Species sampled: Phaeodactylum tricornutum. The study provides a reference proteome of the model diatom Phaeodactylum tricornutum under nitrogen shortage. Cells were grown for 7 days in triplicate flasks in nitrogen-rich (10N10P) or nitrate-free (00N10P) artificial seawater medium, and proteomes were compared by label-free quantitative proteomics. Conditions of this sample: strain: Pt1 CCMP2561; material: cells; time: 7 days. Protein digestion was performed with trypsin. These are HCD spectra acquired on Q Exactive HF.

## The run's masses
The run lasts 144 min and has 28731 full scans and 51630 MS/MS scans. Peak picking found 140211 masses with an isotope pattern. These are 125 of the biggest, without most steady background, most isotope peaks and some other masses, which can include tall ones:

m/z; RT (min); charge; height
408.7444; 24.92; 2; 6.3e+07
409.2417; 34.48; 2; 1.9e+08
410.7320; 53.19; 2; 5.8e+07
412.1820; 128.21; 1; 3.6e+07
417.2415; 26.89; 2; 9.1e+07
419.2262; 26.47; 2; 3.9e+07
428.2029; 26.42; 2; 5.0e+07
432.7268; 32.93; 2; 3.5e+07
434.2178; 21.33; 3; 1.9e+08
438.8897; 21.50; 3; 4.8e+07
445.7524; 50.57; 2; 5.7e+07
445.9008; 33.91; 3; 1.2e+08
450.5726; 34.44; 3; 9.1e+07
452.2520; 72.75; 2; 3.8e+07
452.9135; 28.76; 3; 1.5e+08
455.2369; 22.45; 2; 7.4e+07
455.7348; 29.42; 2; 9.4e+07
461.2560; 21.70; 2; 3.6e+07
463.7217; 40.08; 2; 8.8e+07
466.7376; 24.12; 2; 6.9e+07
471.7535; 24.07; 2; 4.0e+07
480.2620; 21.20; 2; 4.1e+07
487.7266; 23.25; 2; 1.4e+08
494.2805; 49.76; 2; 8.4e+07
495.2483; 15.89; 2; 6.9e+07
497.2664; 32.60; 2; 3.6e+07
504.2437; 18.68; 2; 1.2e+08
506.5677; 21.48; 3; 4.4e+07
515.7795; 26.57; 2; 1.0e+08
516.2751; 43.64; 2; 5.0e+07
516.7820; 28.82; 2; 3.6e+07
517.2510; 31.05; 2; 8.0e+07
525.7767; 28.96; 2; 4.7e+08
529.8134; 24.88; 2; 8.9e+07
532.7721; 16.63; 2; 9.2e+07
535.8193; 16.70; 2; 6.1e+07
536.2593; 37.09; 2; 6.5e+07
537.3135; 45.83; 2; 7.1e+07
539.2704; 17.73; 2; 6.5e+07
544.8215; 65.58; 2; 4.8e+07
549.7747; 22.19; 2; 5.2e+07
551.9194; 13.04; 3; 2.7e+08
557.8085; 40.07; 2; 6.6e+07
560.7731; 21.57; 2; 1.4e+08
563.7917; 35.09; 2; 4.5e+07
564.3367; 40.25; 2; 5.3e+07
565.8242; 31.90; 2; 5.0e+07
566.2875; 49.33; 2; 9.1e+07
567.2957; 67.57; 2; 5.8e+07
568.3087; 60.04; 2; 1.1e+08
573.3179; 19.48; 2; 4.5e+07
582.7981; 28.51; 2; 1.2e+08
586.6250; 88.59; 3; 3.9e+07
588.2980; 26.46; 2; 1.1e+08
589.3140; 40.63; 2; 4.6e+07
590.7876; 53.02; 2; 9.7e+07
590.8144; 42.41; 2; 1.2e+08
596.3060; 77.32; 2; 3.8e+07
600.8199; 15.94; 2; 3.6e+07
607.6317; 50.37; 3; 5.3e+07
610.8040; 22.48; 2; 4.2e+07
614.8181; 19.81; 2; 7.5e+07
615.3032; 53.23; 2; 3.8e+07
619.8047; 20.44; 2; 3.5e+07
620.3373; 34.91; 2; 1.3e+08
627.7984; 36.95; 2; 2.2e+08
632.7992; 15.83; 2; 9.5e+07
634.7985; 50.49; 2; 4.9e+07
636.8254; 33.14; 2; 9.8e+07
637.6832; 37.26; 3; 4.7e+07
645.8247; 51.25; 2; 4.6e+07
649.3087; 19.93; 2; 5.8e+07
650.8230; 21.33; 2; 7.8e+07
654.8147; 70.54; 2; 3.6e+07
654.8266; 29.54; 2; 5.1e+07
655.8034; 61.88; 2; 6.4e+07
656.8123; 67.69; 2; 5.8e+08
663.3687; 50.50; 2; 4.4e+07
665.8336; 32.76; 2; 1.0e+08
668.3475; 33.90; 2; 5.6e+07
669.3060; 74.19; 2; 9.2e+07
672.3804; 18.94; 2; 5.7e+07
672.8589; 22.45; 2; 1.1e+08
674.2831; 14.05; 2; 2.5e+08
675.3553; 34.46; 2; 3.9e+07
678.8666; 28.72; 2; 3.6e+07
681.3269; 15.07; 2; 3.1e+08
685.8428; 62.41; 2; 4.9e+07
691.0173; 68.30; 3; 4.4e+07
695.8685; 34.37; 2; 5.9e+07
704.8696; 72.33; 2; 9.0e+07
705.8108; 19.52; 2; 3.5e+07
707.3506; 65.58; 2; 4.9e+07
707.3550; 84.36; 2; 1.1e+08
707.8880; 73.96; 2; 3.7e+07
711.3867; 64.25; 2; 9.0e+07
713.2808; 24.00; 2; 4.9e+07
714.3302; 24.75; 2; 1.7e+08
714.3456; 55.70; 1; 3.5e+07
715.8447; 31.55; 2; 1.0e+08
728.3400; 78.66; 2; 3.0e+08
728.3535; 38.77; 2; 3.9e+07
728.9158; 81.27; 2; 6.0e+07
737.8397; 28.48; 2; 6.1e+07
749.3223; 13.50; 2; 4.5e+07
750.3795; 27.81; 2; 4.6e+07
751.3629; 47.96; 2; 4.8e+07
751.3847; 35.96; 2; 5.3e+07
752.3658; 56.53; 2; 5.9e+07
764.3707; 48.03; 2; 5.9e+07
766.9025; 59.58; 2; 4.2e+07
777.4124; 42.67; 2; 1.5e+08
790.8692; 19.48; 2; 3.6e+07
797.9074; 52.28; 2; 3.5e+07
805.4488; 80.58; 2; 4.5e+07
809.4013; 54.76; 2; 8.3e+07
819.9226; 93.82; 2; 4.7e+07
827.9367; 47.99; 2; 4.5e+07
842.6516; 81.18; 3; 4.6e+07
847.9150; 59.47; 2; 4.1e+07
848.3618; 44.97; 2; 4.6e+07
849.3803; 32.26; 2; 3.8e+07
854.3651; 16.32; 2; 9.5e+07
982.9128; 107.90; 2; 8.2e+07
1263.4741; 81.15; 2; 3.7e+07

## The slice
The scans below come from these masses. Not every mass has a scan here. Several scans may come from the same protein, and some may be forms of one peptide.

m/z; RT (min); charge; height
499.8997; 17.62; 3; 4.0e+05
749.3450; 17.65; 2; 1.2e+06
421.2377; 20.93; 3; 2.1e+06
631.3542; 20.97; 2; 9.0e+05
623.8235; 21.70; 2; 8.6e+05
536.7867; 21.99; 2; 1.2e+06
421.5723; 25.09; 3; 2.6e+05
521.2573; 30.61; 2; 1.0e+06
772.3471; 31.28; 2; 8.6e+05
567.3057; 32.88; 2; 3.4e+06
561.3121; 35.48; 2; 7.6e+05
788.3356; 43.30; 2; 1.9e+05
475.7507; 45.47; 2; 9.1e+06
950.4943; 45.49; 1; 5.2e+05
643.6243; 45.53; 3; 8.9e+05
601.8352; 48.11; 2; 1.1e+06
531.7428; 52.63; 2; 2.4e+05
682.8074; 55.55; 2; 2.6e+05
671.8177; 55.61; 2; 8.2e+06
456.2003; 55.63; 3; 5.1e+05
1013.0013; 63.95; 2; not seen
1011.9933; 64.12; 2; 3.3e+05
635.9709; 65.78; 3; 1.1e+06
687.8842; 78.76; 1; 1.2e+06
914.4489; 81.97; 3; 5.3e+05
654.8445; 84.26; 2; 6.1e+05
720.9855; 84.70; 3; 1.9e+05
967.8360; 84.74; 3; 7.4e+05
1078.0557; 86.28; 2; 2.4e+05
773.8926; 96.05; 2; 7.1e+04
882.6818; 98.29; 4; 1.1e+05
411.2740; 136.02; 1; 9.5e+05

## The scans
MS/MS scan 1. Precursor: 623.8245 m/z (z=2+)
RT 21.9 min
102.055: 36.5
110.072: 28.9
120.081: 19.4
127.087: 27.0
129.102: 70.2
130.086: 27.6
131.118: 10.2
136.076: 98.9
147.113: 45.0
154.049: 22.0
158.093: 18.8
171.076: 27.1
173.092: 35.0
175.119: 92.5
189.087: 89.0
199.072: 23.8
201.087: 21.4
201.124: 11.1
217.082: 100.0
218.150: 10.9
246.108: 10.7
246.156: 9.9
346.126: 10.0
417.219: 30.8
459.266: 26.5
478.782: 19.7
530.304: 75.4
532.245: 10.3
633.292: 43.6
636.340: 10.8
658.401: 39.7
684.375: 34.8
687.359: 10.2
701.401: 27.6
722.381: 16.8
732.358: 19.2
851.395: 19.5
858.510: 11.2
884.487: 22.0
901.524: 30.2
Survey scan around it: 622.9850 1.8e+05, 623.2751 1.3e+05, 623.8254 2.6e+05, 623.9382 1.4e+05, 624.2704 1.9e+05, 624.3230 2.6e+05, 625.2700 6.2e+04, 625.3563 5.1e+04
Likeliest peptide: SEESLK(+43.01)ANVAR
Conf.: 85%
Interpreted peaks: Imm-E (102.055), y1-NH3+ (158.093), y1+ (175.119), a2+ (189.087), b2-H2O+ (199.072), int SL (201.124), b2+ (217.082), y2+ (246.156), b3+ (346.126), y4+ (459.266), y5+ (530.304), y6-NH3+ (684.375), y6+ (701.401), y8-NH3+ (884.487), y8+ (901.524)

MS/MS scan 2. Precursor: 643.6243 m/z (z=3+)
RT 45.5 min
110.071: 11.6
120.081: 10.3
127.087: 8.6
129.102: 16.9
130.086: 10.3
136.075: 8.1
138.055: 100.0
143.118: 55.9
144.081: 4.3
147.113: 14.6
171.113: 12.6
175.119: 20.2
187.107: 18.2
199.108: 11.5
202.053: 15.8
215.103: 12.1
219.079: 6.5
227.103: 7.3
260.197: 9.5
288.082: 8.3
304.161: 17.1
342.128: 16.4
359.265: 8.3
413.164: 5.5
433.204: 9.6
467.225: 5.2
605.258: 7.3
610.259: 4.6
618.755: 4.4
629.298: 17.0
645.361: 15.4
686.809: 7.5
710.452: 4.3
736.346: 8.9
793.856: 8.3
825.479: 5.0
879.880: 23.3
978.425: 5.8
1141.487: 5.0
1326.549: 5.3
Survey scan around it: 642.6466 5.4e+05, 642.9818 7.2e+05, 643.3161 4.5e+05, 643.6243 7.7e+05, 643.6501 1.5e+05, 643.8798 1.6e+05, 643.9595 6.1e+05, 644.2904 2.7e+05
Likeliest peptide: AVGDDVDVYSFRGDEER
Conf.: 99%
Interpreted peaks: Imm-F (120.081), Imm-Y (136.075), a2+ (143.118), b2+ (171.113), y1+ (175.119), int GDD (288.082), y2+ (304.161), y3+ (433.204), y5+ (605.258), y10++ (629.298), y11++ (686.809), y12++ (736.346), y13++ (793.856), y15++ (879.880), y8-NH3+ (978.425), y9-NH3+ (1141.487)

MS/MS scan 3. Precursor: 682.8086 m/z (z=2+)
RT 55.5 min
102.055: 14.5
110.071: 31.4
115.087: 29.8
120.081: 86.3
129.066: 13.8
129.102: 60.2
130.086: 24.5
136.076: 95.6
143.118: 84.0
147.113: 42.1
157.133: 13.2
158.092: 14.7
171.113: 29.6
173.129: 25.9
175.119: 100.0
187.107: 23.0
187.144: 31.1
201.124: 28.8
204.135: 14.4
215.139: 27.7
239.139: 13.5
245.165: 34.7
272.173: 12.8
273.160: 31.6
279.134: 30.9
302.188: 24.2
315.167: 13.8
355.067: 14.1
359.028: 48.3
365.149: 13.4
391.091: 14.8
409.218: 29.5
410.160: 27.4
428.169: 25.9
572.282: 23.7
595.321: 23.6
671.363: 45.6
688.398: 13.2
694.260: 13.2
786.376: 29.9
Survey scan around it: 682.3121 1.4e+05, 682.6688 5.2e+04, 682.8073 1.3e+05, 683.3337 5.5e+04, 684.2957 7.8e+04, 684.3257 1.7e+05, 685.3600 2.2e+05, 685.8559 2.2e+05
Likeliest peptide: AVGDDVDVYSFR and a sodium ion in place of a proton (+21.982 Da), position not fixed by the fragments
Conf.: 90%
Interpreted peaks: Imm-F (120.081), Imm-Y (136.076), a2+ (143.118), y1-NH3+ (158.092), b2+ (171.113), y1+ (175.119), y3+ (409.218), y4+ (572.282), b7+ (694.260), y6+ (786.376)

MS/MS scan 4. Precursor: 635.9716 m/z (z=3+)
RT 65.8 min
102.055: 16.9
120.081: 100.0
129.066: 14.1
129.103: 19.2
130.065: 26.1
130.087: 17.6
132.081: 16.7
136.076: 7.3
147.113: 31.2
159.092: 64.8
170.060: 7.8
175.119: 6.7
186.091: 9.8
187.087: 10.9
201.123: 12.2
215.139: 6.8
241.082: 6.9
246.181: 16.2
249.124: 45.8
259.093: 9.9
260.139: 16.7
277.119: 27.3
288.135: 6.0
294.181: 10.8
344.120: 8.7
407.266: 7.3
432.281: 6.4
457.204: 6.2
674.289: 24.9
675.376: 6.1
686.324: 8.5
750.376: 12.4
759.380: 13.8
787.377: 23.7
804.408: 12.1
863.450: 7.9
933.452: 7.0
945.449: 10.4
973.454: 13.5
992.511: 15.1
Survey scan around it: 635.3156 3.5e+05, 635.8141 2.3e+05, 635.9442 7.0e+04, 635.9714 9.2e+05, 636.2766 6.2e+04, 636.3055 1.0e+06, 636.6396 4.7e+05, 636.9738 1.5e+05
Likeliest peptide: TWDRDLWEEENSVVK
Conf.: 99%
Interpreted peaks: Imm-E (102.055), y1-H2O+ (129.103), y1-NH3+ (130.087), y1+ (147.113), Imm-W (159.092), y2+ (246.181), a2+ (260.139), b2+ (288.135), y4+ (432.281), b5+ (674.289), a6+ (759.380), b6+ (787.377), y7+ (804.408), y8+ (933.452), b7+ (973.454)

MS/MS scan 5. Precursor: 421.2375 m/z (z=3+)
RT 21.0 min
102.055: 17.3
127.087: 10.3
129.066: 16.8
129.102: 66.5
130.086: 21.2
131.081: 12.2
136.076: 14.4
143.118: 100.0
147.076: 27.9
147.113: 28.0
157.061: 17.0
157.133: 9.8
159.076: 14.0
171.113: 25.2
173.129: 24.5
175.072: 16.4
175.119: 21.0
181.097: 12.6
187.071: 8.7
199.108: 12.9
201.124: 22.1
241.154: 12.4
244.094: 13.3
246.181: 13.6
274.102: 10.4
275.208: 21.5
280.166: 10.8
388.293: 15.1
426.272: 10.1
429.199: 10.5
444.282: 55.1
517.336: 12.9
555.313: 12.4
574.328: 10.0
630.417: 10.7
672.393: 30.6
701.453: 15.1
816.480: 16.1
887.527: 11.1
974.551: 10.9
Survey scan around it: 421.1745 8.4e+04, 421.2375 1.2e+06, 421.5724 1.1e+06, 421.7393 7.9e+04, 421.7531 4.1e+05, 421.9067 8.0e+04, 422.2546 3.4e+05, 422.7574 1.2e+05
Likeliest peptide: ISSSADALEIKK
Conf.: 99%
Interpreted peaks: Imm-E (102.055), y1-H2O+ (129.102), y1-NH3+ (130.086), y1+ (147.113), a2+ (173.129), b2+ (201.124), int SAD (274.102), y2+ (275.208), y3+ (388.293), int DALE (429.199), y4+ (517.336), y5+ (630.417), y6+ (701.453), y7+ (816.480), y8+ (887.527), y9+ (974.551)

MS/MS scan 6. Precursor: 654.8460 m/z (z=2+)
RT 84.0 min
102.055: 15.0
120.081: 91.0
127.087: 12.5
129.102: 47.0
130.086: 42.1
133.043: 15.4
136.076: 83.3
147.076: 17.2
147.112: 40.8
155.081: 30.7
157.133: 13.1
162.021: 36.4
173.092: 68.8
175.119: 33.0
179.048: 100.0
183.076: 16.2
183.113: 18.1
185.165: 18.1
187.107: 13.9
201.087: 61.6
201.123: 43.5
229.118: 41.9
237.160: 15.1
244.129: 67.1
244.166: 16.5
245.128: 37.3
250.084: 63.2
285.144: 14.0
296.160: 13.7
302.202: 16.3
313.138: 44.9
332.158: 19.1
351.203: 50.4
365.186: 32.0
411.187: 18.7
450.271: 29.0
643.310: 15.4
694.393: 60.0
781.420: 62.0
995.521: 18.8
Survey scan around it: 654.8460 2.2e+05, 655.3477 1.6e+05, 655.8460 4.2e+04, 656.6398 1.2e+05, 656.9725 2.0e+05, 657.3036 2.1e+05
Likeliest peptide: EALDVSPFVGFK
Conf.: 99%
Interpreted peaks: a1+ (102.055), Imm-F (120.081), y1-H2O+ (129.102), y1-NH3+ (130.086), y1+ (147.112), a2+ (173.092), b2-H2O+ (183.076), int VS (187.107), b2+ (201.087), int LD-CO (201.123), int LD (229.118), int PF (245.128), b3-H2O+ (296.160), int SPF (332.158), y3+ (351.203), b4-H2O+ (411.187), y4+ (450.271), y6+ (694.393), y7+ (781.420), y9+ (995.521)

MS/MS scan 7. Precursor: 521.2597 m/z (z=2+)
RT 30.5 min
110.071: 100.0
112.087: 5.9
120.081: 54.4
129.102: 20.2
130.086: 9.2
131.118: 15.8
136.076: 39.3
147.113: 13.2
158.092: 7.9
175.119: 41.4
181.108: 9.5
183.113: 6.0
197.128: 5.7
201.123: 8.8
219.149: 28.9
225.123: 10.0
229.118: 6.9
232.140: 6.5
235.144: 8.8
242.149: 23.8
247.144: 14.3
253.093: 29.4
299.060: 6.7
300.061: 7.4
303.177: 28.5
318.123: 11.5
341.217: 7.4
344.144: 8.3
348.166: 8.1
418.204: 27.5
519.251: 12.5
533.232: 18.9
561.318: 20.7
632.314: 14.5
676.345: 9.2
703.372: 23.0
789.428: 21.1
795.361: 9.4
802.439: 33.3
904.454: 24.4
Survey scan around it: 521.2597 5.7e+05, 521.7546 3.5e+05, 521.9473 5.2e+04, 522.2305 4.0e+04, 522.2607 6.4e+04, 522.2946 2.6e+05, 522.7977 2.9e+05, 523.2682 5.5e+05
Likeliest peptide: HDLDLIC(+57.02)R
Conf.: 99%
Interpreted peaks: Imm-H (110.071), Imm-R-NH3 (112.087), y1-NH3+ (158.092), y1+ (175.119), b2+ (253.093), y2-NH3+ (318.123), int DLD (344.144), b3-H2O+ (348.166), y4+ (561.318), y5+ (676.345), y6+ (789.428), y7+ (904.454)

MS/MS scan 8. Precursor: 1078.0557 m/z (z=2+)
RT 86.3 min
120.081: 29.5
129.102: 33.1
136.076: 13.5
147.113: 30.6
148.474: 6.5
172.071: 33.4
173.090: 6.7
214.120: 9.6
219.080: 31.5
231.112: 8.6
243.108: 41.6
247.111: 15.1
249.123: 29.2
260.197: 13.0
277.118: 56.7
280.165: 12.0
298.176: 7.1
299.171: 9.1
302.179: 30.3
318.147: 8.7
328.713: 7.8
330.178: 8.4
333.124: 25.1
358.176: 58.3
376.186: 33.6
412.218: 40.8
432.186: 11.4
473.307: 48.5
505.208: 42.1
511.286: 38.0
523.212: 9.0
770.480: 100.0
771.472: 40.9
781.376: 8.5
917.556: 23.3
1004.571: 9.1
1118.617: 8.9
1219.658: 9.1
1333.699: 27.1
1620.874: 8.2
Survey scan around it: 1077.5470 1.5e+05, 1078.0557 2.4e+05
Likeliest peptide: EFVM(+15.99)ANLNTNSFPTVNVIK via the M+1 peak
Conf.: 95%
Interpreted peaks: Imm-F (120.081), y1-H2O+ (129.102), y1+ (147.113), int VN (214.120), int M(+15.99)A (219.080), int VM(+15.99) (247.111), a2+ (249.123), y2+ (260.197), b2+ (277.118), int PTV-H2O (280.165), int PTV (298.176), int ANL (299.171), int VM(+15.99)A (318.147), int M(+15.99)AN (333.124), b3-H2O+ (358.176), b3+ (376.186), int PTVN (412.218), y4+ (473.307), b4-H2O+ (505.208), int PTVNV (511.286), b4+ (523.212), y7+ (770.480), y8+ (917.556), y9+ (1004.571), y10+ (1118.617), y11+ (1219.658), y12+ (1333.699)

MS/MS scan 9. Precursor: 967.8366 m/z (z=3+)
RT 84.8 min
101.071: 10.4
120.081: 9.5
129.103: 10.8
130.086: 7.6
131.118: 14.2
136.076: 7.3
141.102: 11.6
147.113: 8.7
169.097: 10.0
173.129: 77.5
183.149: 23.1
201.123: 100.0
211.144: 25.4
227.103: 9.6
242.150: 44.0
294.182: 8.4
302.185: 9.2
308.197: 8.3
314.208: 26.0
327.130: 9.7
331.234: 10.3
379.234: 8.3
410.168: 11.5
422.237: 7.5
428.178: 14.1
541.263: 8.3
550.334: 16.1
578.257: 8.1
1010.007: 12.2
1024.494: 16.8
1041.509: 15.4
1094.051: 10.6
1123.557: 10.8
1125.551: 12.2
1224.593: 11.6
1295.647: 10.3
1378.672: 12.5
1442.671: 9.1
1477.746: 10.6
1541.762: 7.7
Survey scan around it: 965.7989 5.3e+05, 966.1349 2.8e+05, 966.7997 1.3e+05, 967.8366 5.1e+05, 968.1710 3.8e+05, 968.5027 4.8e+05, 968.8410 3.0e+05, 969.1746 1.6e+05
Likeliest peptide: TVLQPLPAPDNTIVM(+15.99)ATVTEEDKQFK
Conf.: 99%
Interpreted peaks: Imm-Q (101.071), Imm-F (120.081), y1-H2O+ (129.103), y1-NH3+ (130.086), int PA-CO (141.102), y1+ (147.113), int PA (169.097), a2+ (173.129), int PL-CO (183.149), b2+ (201.123), int PL (211.144), int LQ (242.150), y2+ (294.182), int PLP (308.197), b3+ (314.208), int PDN (327.130), int PLPA (379.234), y3+ (422.237), int PDNT (428.178), int PDNTI (541.263), y4+ (550.334), y8+ (1024.494), y18++ (1041.509), y9+ (1123.557), y20++ (1125.551), y10+ (1224.593), y11+ (1295.647), y12+ (1442.671), y13-CH4SO+ (1477.746), y13+ (1541.762)

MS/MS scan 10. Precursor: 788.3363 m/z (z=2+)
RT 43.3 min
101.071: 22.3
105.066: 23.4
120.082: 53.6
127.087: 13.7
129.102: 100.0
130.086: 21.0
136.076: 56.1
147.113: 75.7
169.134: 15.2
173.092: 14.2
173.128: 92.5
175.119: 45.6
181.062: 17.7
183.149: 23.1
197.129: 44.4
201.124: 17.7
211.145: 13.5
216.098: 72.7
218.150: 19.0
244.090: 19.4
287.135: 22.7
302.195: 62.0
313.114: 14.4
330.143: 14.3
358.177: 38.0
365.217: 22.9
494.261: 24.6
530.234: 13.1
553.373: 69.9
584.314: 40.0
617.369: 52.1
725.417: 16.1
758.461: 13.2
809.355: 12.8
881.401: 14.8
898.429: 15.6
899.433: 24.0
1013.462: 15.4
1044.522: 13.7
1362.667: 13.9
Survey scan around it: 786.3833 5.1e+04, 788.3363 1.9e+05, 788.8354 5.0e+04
Likeliest peptide: SQAM(+15.99)EDQFEEFAK
Conf.: 99%
Interpreted peaks: Imm-Q (101.071), Imm-F (120.082), y1-H2O+ (129.102), y1-NH3+ (130.086), y1+ (147.113), y2-NH3+ (201.124), b2+ (216.098), y2+ (218.150), b3+ (287.135), y3+ (365.217), y4+ (494.261), y7-NH3+ (881.401), y7+ (898.429), y8+ (1013.462)

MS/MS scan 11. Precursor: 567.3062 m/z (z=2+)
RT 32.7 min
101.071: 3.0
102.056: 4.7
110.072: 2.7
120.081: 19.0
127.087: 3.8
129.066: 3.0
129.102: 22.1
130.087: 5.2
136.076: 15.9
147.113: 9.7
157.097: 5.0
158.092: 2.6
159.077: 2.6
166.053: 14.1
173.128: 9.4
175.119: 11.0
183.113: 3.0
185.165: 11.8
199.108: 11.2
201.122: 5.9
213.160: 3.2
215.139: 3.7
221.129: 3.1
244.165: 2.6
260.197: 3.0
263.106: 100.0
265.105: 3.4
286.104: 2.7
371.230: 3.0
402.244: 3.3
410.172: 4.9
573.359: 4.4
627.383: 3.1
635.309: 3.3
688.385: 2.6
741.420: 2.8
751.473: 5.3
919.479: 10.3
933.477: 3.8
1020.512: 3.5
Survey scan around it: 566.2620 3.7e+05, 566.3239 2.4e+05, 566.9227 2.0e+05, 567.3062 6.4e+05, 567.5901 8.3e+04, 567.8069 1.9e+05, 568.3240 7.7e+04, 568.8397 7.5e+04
Compared with scan 5, the neutral mass is about 128.09 Da lighter. Recurring here: that scan's b2+ and y1+. Moved by the same mass: scan 5's y3+ to 260.197 (y2+ here), y6+ to 573.359 (y5+ here), y7+ to 688.385 (y6+ here).
Likeliest peptide: ISSSADALEIK
Conf.: 99%
Interpreted peaks: Imm-E (102.056), y1-H2O+ (129.102), y1-NH3+ (130.087), y1+ (147.113), a2+ (173.128), b2-H2O+ (183.113), b2+ (201.122), y2+ (260.197), y3-H2O+ (371.230), y5+ (573.359), y6+ (688.385), y7-H2O+ (741.420), y9+ (933.477), y10+ (1020.512)

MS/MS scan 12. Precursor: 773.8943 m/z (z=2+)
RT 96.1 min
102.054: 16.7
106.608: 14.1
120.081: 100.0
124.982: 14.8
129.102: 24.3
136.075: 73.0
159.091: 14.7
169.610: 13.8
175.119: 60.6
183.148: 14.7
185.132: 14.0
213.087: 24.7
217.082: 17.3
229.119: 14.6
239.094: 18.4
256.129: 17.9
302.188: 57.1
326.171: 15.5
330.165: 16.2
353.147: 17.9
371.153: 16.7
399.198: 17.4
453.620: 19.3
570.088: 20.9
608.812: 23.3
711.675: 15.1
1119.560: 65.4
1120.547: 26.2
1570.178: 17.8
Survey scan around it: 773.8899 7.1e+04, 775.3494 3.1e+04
Likeliest peptide: unknown

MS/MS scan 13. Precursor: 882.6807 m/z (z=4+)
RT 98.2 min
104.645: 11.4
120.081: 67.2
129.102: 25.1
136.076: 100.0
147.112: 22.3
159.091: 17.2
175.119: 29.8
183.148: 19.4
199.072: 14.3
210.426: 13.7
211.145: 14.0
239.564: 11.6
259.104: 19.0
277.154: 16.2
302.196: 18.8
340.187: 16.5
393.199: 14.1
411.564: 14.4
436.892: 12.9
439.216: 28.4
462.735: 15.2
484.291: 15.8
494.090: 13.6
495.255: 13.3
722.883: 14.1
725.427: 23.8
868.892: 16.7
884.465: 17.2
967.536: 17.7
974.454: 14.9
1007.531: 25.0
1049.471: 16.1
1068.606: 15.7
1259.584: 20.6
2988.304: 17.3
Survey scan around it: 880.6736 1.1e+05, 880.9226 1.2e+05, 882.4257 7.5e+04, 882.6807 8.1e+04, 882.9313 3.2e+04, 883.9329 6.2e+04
Likeliest peptide: VDLDDGRDYPIYIGTGYSEEQATEILQSHIK via the M+2 peak
Conf.: 55%
Interpreted peaks: y1-H2O+ (129.102), Imm-Y (136.076), y1+ (147.112), y4+ (484.291), y6+ (725.427), b9+ (1049.471), y9+ (1068.606), b11+ (1259.584)

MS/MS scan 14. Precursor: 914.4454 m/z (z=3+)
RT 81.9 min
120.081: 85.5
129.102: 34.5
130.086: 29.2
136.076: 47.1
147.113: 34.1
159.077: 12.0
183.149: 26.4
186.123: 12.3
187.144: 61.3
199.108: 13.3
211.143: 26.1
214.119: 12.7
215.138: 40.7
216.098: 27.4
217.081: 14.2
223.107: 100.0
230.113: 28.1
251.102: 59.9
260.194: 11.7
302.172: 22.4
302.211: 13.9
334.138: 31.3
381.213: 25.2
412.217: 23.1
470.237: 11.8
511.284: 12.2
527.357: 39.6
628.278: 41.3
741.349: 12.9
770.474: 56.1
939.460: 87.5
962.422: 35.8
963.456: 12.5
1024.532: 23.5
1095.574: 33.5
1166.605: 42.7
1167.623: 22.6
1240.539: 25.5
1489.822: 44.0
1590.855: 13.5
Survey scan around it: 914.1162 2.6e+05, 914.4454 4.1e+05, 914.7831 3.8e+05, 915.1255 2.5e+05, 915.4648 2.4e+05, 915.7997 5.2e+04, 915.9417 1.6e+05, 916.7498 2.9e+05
Likeliest peptide: GDEEREFVM(+15.99)ANLNTNSFPTVNVIK via the M+1 peak
Conf.: 45%
Alternative assignments: GDEEREFVM(+15.99)ANLN(+0.98)TNSFPTVNVIK (5%); GDEEREFVM(+15.99)AN(+0.98)LNTNSFPTVNVIK (5%)
A deamidated peptide is hard to tell from a heavier isotope of the unmodified one.
Interpreted peaks (top candidate): Imm-F (120.081), y1-H2O+ (129.102), y1-NH3+ (130.086), y1+ (147.113), y2+ (260.194), y7+ (770.474), b8+ (962.422)

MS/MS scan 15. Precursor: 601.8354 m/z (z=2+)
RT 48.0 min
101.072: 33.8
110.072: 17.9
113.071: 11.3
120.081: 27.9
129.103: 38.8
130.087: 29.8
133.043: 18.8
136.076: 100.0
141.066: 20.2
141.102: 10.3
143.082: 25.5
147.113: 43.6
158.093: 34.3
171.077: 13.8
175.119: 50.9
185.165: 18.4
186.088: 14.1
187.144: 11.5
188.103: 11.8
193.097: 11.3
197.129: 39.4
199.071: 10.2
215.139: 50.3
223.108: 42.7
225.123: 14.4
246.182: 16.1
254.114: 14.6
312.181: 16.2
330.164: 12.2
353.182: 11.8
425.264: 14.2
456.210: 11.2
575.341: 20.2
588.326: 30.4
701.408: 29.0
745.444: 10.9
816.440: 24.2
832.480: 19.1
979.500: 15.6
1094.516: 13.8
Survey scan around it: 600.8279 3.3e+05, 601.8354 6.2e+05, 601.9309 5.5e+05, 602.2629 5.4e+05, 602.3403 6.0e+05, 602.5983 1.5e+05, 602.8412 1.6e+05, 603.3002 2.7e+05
Likeliest peptide: ELQSGISEIVK
Conf.: 99%
Interpreted peaks: Imm-Q (101.072), y1-H2O+ (129.103), y1-NH3+ (130.087), y1+ (147.113), a2+ (215.139), b2-H2O+ (225.123), y2+ (246.182), int ISE (330.164), b3-H2O+ (353.182), y5+ (575.341), y7+ (745.444), y8+ (832.480)
Likely interfering peptide: NAC(+57.02)GSGYDYDIYLHR, 3+, precursor 601.93. Ions: y1+ (175.119), b2+ (186.088), y3+ (425.264), y4+ (588.326), y5+ (701.408), y6+ (816.440), y7+ (979.500)

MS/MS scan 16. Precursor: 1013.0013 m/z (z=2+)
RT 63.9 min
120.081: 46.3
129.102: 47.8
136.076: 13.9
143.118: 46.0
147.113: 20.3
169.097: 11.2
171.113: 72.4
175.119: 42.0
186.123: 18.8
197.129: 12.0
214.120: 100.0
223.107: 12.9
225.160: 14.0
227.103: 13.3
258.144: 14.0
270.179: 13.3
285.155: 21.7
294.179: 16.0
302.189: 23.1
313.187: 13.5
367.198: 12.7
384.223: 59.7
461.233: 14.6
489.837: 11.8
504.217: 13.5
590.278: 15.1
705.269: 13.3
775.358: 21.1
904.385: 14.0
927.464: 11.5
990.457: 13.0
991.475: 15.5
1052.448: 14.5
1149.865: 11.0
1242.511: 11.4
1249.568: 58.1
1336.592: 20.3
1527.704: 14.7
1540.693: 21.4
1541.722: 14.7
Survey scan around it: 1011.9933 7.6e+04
Likeliest peptide: AVVNVGFSPTFEGQENAEK via the M+2 peak
Conf.: 99%
Interpreted peaks: Imm-F (120.081), y1-H2O+ (129.102), a2+ (143.118), y1+ (147.113), b2+ (171.113), int VN-CO (186.123), int VN (214.120), y2-H2O+ (258.144), b3+ (270.179), int VVN (313.187), b4-NH3+ (367.198), b4+ (384.223), y4+ (461.233), y5+ (590.278), y7+ (775.358), y8+ (904.385), y11+ (1249.568), y12+ (1336.592), y14+ (1540.693)

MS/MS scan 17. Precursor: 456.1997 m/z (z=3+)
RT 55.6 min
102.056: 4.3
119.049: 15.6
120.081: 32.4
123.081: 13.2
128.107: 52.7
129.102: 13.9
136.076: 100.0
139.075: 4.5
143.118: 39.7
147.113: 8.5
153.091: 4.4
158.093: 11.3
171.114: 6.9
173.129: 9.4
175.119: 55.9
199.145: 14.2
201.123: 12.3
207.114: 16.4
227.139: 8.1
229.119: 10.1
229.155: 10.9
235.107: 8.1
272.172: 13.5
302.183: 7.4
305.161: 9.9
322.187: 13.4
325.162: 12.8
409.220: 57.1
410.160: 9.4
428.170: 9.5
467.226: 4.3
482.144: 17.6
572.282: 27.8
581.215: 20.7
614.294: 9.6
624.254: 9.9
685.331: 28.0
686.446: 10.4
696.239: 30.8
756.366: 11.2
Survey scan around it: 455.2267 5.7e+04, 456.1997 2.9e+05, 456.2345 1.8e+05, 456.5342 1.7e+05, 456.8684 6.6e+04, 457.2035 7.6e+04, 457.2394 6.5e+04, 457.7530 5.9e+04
Against scan 3, this peptide measures about 1.97 Da heavier. Recurring here: that scan's b2+, y1+, y3+ and y4+. Moved by the same mass: scan 3's b7+ to 696.239.
Likeliest peptide: AVGDDVDVYSFR + an aluminium ion in place of three protons (+23.958 Da) (site open)
Conf.: 90%
Interpreted peaks: Imm-F (120.081), Imm-Y (136.076), a2+ (143.118), y1-NH3+ (158.093), b2+ (171.114), y1+ (175.119), int SF-CO (207.114), int SF (235.107), y2-NH3+ (305.161), y2+ (322.187), y3+ (409.220), b5+ (482.144), y4+ (572.282), b6+ (581.215), b7+ (696.239)

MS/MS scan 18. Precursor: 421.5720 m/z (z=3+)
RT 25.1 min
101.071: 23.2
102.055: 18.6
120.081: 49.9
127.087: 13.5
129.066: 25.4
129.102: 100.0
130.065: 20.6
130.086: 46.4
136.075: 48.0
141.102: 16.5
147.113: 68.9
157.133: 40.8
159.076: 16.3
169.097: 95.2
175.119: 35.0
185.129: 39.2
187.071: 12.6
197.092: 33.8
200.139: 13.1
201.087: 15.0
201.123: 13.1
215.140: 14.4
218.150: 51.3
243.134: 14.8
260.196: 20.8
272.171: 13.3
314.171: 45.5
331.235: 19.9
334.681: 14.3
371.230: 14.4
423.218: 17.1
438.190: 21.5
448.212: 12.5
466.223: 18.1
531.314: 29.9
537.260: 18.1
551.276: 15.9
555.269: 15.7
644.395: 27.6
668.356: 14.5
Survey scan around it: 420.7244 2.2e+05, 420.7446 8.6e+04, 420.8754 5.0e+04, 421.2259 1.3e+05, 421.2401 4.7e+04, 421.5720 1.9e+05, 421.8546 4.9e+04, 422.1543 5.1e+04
Likeliest peptide: KISSSADALEIK via the M+1 peak
Conf.: 60%
Interpreted peaks: Imm-E (102.055), y1-H2O+ (129.102), y1-NH3+ (130.086), y1+ (147.113), y2+ (260.196), y3-H2O+ (371.230)

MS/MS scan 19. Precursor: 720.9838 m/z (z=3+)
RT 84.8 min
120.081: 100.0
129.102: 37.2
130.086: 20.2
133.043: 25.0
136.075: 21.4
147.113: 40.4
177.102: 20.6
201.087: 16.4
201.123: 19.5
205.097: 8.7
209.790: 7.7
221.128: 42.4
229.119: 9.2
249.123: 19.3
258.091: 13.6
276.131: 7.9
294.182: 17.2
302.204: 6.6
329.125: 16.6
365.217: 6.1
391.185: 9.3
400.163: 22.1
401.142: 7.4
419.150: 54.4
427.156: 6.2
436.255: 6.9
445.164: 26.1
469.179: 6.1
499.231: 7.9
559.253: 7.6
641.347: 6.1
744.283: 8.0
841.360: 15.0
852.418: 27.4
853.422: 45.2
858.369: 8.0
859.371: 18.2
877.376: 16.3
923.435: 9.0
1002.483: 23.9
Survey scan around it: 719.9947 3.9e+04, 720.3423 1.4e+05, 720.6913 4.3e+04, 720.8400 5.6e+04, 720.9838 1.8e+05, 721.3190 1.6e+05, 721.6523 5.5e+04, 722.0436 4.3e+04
Likeliest peptide: TFTDC(+57.02)FNC(+57.02)LPC(+57.02)AAVIDEK
Conf.: 60%
Interpreted peaks: Imm-F (120.081), y1-H2O+ (129.102), y1-NH3+ (130.086), Imm-C(cam) (133.043), y1+ (147.113), a2+ (221.128), b2+ (249.123), int PC(+57.02)A (329.125), y3+ (391.185), int PC(+57.02)AA (400.163), int PC(+57.02)AAV (499.231), y9+ (1002.483)

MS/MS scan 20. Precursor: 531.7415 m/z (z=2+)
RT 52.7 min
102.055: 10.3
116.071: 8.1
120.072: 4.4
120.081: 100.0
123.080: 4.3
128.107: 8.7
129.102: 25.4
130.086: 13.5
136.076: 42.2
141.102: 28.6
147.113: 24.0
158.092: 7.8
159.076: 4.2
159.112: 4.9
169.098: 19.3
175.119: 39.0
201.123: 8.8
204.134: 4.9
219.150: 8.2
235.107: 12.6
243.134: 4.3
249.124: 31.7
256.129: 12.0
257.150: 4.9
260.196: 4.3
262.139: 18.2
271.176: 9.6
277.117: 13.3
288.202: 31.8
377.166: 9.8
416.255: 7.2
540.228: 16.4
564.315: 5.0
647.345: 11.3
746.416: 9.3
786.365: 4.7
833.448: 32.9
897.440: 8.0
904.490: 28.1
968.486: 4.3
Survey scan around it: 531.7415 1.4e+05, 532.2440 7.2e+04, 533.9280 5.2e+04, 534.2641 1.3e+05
Likeliest peptide: FEFVYDDK
Conf.: 90%
Interpreted peaks: Imm-E (102.055), Imm-F (120.081), y1-H2O+ (129.102), y1-NH3+ (130.086), Imm-Y (136.076), y1+ (147.113), a2+ (249.124), y2+ (262.139), b2+ (277.117), y3+ (377.166), y4+ (540.228), y6+ (786.365)

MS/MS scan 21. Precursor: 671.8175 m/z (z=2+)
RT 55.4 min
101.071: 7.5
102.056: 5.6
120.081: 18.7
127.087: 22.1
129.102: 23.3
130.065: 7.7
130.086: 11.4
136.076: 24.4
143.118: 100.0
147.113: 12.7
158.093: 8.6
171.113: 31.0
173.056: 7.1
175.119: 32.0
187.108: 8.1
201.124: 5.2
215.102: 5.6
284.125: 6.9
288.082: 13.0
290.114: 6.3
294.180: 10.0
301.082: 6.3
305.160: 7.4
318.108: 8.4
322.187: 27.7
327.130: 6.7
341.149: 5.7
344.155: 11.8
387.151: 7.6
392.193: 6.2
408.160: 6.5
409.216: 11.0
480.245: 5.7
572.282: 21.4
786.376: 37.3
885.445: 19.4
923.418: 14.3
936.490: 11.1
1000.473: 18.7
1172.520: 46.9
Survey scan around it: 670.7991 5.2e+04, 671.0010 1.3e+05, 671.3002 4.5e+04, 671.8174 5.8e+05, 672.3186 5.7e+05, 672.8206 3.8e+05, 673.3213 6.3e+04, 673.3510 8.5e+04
Compared with scan 3, this peptide measures about 21.98 Da lighter. Shared peaks include that scan's b2+, y1+, y3+, y4+ and y6+.
Likeliest peptide: AVGDDVDVYSFR
Conf.: 99%
Interpreted peaks: Imm-F (120.081), Imm-Y (136.076), a2+ (143.118), y1-NH3+ (158.093), b2+ (171.113), int GD (173.056), y1+ (175.119), int DV-CO (187.108), int DV (215.102), int GDD (288.082), y2-NH3+ (305.160), y2+ (322.187), int VGDD (387.151), y3-NH3+ (392.193), y3+ (409.216), y4+ (572.282), y6+ (786.376), y7+ (885.445), y8+ (1000.473), y10+ (1172.520)

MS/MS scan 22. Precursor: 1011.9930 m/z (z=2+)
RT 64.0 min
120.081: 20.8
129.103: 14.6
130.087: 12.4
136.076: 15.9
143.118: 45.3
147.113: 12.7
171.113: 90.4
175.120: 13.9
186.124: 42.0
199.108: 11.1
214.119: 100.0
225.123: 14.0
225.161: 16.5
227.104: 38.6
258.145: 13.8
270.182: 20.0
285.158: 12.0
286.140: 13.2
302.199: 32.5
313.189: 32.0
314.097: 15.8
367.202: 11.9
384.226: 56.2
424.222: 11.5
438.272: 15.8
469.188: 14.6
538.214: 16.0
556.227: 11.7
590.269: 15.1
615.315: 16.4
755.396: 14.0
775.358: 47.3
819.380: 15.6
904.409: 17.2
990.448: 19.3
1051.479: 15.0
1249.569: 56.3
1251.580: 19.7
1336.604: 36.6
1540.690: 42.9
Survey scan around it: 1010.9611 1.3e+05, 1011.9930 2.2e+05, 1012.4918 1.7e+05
Likeliest peptide: AVVNVGFSPTFEGQENAEK
Conf.: 99%
Interpreted peaks: Imm-F (120.081), y1-H2O+ (129.103), y1-NH3+ (130.087), a2+ (143.118), y1+ (147.113), b2+ (171.113), int VN-CO (186.124), int PT (199.108), int VN (214.119), y2-H2O+ (258.145), b3+ (270.182), int SPT (286.140), int VVN (313.189), b4-NH3+ (367.202), b4+ (384.226), y7+ (775.358), y8+ (904.409), y9+ (1051.479), y11+ (1249.569), y12+ (1336.604), y14+ (1540.690)

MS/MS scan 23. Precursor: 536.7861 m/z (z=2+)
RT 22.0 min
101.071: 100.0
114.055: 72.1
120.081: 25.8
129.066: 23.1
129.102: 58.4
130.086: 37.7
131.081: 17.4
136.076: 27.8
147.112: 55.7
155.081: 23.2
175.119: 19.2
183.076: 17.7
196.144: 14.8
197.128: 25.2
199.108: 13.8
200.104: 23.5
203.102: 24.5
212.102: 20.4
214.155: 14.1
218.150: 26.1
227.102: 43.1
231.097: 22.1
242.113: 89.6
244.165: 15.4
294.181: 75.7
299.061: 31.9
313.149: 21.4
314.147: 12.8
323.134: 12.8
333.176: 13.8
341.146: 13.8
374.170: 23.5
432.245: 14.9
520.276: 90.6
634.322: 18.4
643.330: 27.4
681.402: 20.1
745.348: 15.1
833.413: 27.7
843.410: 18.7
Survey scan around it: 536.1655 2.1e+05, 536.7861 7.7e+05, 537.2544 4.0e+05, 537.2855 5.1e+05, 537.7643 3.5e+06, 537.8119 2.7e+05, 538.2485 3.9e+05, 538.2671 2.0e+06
Likeliest peptide: QINADVVDAK
Conf.: 90%
Interpreted peaks: a1+ (101.071), y1-H2O+ (129.102), y1-NH3+ (130.086), y1+ (147.112), a2+ (214.155), y2+ (218.150), y3+ (333.176), y4+ (432.245)

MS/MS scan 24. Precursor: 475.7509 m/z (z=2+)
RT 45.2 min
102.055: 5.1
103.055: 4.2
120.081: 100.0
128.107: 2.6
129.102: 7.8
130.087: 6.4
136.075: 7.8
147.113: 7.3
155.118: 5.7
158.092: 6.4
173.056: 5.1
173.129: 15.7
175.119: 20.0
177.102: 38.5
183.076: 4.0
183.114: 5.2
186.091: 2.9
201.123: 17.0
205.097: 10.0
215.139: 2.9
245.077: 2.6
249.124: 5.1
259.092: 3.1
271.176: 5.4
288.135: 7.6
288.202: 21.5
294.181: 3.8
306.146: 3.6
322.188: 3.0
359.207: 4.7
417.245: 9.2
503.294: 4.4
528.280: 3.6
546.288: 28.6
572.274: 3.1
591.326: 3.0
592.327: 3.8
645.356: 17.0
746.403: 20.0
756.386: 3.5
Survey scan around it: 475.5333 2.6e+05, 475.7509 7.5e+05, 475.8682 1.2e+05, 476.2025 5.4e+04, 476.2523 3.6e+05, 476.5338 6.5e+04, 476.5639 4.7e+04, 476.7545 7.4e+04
Likeliest peptide: GFTVEELR
Conf.: 99%
Interpreted peaks: Imm-E (102.055), Imm-F (120.081), y1-NH3+ (158.092), int TV-CO (173.129), y1+ (175.119), a2+ (177.102), int TV-H2O (183.114), int TV (201.123), b2+ (205.097), int FT (249.124), int EE (259.092), y2-NH3+ (271.176), b3-H2O+ (288.135), y2+ (288.202), b3+ (306.146), y3+ (417.245), y4-H2O+ (528.280), y4+ (546.288), y5+ (645.356), y6+ (746.403)

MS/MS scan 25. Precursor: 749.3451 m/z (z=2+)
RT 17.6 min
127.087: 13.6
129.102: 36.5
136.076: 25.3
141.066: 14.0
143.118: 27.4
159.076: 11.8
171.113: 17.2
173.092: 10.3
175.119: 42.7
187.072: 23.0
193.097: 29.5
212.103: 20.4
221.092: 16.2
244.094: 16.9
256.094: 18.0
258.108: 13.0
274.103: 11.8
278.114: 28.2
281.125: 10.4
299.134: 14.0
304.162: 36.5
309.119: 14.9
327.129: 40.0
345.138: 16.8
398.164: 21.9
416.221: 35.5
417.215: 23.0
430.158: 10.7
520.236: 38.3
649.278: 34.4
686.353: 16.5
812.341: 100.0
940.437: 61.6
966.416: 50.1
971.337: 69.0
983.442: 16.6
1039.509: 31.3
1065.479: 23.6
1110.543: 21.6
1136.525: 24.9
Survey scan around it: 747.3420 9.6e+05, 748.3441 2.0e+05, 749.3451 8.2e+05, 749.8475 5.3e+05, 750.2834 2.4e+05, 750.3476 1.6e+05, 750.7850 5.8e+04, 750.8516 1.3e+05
Likeliest peptide: ADGTAVK(+43.01)YESEER
Conf.: 85%
Interpreted peaks: Imm-Y (136.076), int AV-CO (143.118), a2+ (159.076), int AV (171.113), int TA (173.092), y1+ (175.119), b2+ (187.072), b3+ (244.094), int DGT-H2O (256.094), int DGT (274.103), y2+ (304.162), b4-H2O+ (327.129), b4+ (345.138), b5-H2O+ (398.164), y4+ (520.236), y5+ (649.278), b7+ (686.353), y6+ (812.341), y7-NH3+ (966.416), y7+ (983.442), b10+ (1065.479), y9-NH3+ (1136.525)

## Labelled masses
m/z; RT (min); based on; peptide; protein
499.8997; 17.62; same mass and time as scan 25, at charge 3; ADGTAVK(+43.01)YESEER; Thioredoxin domain-containing protein (B5Y5U2)
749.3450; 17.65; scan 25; ADGTAVK(+43.01)YESEER; Thioredoxin domain-containing protein (B5Y5U2)
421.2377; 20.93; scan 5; ISSSADALEIKK; Thioredoxin domain-containing protein (B5Y5U2)
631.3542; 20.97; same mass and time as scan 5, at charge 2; ISSSADALEIKK; Thioredoxin domain-containing protein (B5Y5U2)
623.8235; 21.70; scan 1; SEESLK(+43.01)ANVAR; 60S ribosomal protein L13 (A0A8J9X4C2)
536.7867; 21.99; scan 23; QINADVVDAK; riboflavin kinase (B7FXN4)
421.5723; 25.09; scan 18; KISSSADALEIK via the M+1 peak (uncertain); Thioredoxin domain-containing protein (B5Y5U2), if the peptide is right
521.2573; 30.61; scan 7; HDLDLIC(+57.02)R; Serine/threonine-protein phosphatase (B7FRF1)
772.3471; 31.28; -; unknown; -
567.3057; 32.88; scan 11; ISSSADALEIK; Thioredoxin domain-containing protein (B5Y5U2)
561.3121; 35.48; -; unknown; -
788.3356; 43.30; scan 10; SQAM(+15.99)EDQFEEFAK; Thioredoxin domain-containing protein (B5Y5U2)
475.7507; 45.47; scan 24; GFTVEELR; 60S ribosomal protein L13 (A0A8J9X4C2)
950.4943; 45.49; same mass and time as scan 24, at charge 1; GFTVEELR; 60S ribosomal protein L13 (A0A8J9X4C2)
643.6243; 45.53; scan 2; AVGDDVDVYSFRGDEER; Thioredoxin domain-containing protein (B5Y5U2)
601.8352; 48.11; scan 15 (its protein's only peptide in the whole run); ELQSGISEIVK; AroB (rests on one peptide)
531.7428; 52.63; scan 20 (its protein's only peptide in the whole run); FEFVYDDK; Uncharacterized protein (A0A8J9SA88) (rests on one peptide)
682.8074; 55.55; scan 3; AVGDDVDVYSFR and a sodium ion in place of a proton (+21.982 Da), position not fixed by the fragments; Thioredoxin domain-containing protein (B5Y5U2)
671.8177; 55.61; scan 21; AVGDDVDVYSFR; Thioredoxin domain-containing protein (B5Y5U2)
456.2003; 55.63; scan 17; AVGDDVDVYSFR with an aluminium ion in place of three protons (+23.958 Da) (unlocalised); Thioredoxin domain-containing protein (B5Y5U2)
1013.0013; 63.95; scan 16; AVVNVGFSPTFEGQENAEK via the M+2 peak; riboflavin kinase (B7FXN4)
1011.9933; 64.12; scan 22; AVVNVGFSPTFEGQENAEK; riboflavin kinase (B7FXN4)
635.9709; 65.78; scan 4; TWDRDLWEEENSVVK; Thioredoxin domain-containing protein (B5Y5U2)
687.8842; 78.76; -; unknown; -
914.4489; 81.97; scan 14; GDEEREFVM(+15.99)ANLNTNSFPTVNVIK via the M+1 peak (only a guess); Thioredoxin domain-containing protein (B5Y5U2), if the peptide is right
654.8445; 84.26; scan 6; EALDVSPFVGFK; riboflavin kinase (B7FXN4)
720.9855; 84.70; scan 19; TFTDC(+57.02)FNC(+57.02)LPC(+57.02)AAVIDEK (uncertain); Serine/threonine-protein phosphatase (B7FRF1), if the peptide is right
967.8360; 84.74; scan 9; TVLQPLPAPDNTIVM(+15.99)ATVTEEDKQFK; 60S ribosomal protein L13 (A0A8J9X4C2)
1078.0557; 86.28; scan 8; EFVM(+15.99)ANLNTNSFPTVNVIK via the M+1 peak; Thioredoxin domain-containing protein (B5Y5U2)
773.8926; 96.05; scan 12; unknown; -
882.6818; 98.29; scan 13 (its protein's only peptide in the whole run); VDLDDGRDYPIYIGTGYSEEQATEILQSHIK via the M+2 peak (uncertain); AroB, if the peptide is right (rests on one peptide)
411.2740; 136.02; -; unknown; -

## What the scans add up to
- Scans 1, 9 and 24: 3 peptides of 60S ribosomal protein L13 (PTTT1_LOCUS20560, A0A8J9X4C2). These scans cover residues 54-61, 85-95 and 118-143 of its 171 residues.
- Scans 2, 3, 4, 5, 8, 10, 11, 17, 21 and 25: 8 peptides of Thioredoxin domain-containing protein (PHATR_10518, B5Y5U2). These scans cover residues 7-21, 23-34 and 51-112 of its 125 residues. Scans 14 and 18 may belong here too.
- Scans 6, 16, 22 and 23: 3 peptides of riboflavin kinase (PHATRDRAFT_12172, B7FXN4). These scans cover residues 64-82 and 125-146 of its 153 residues.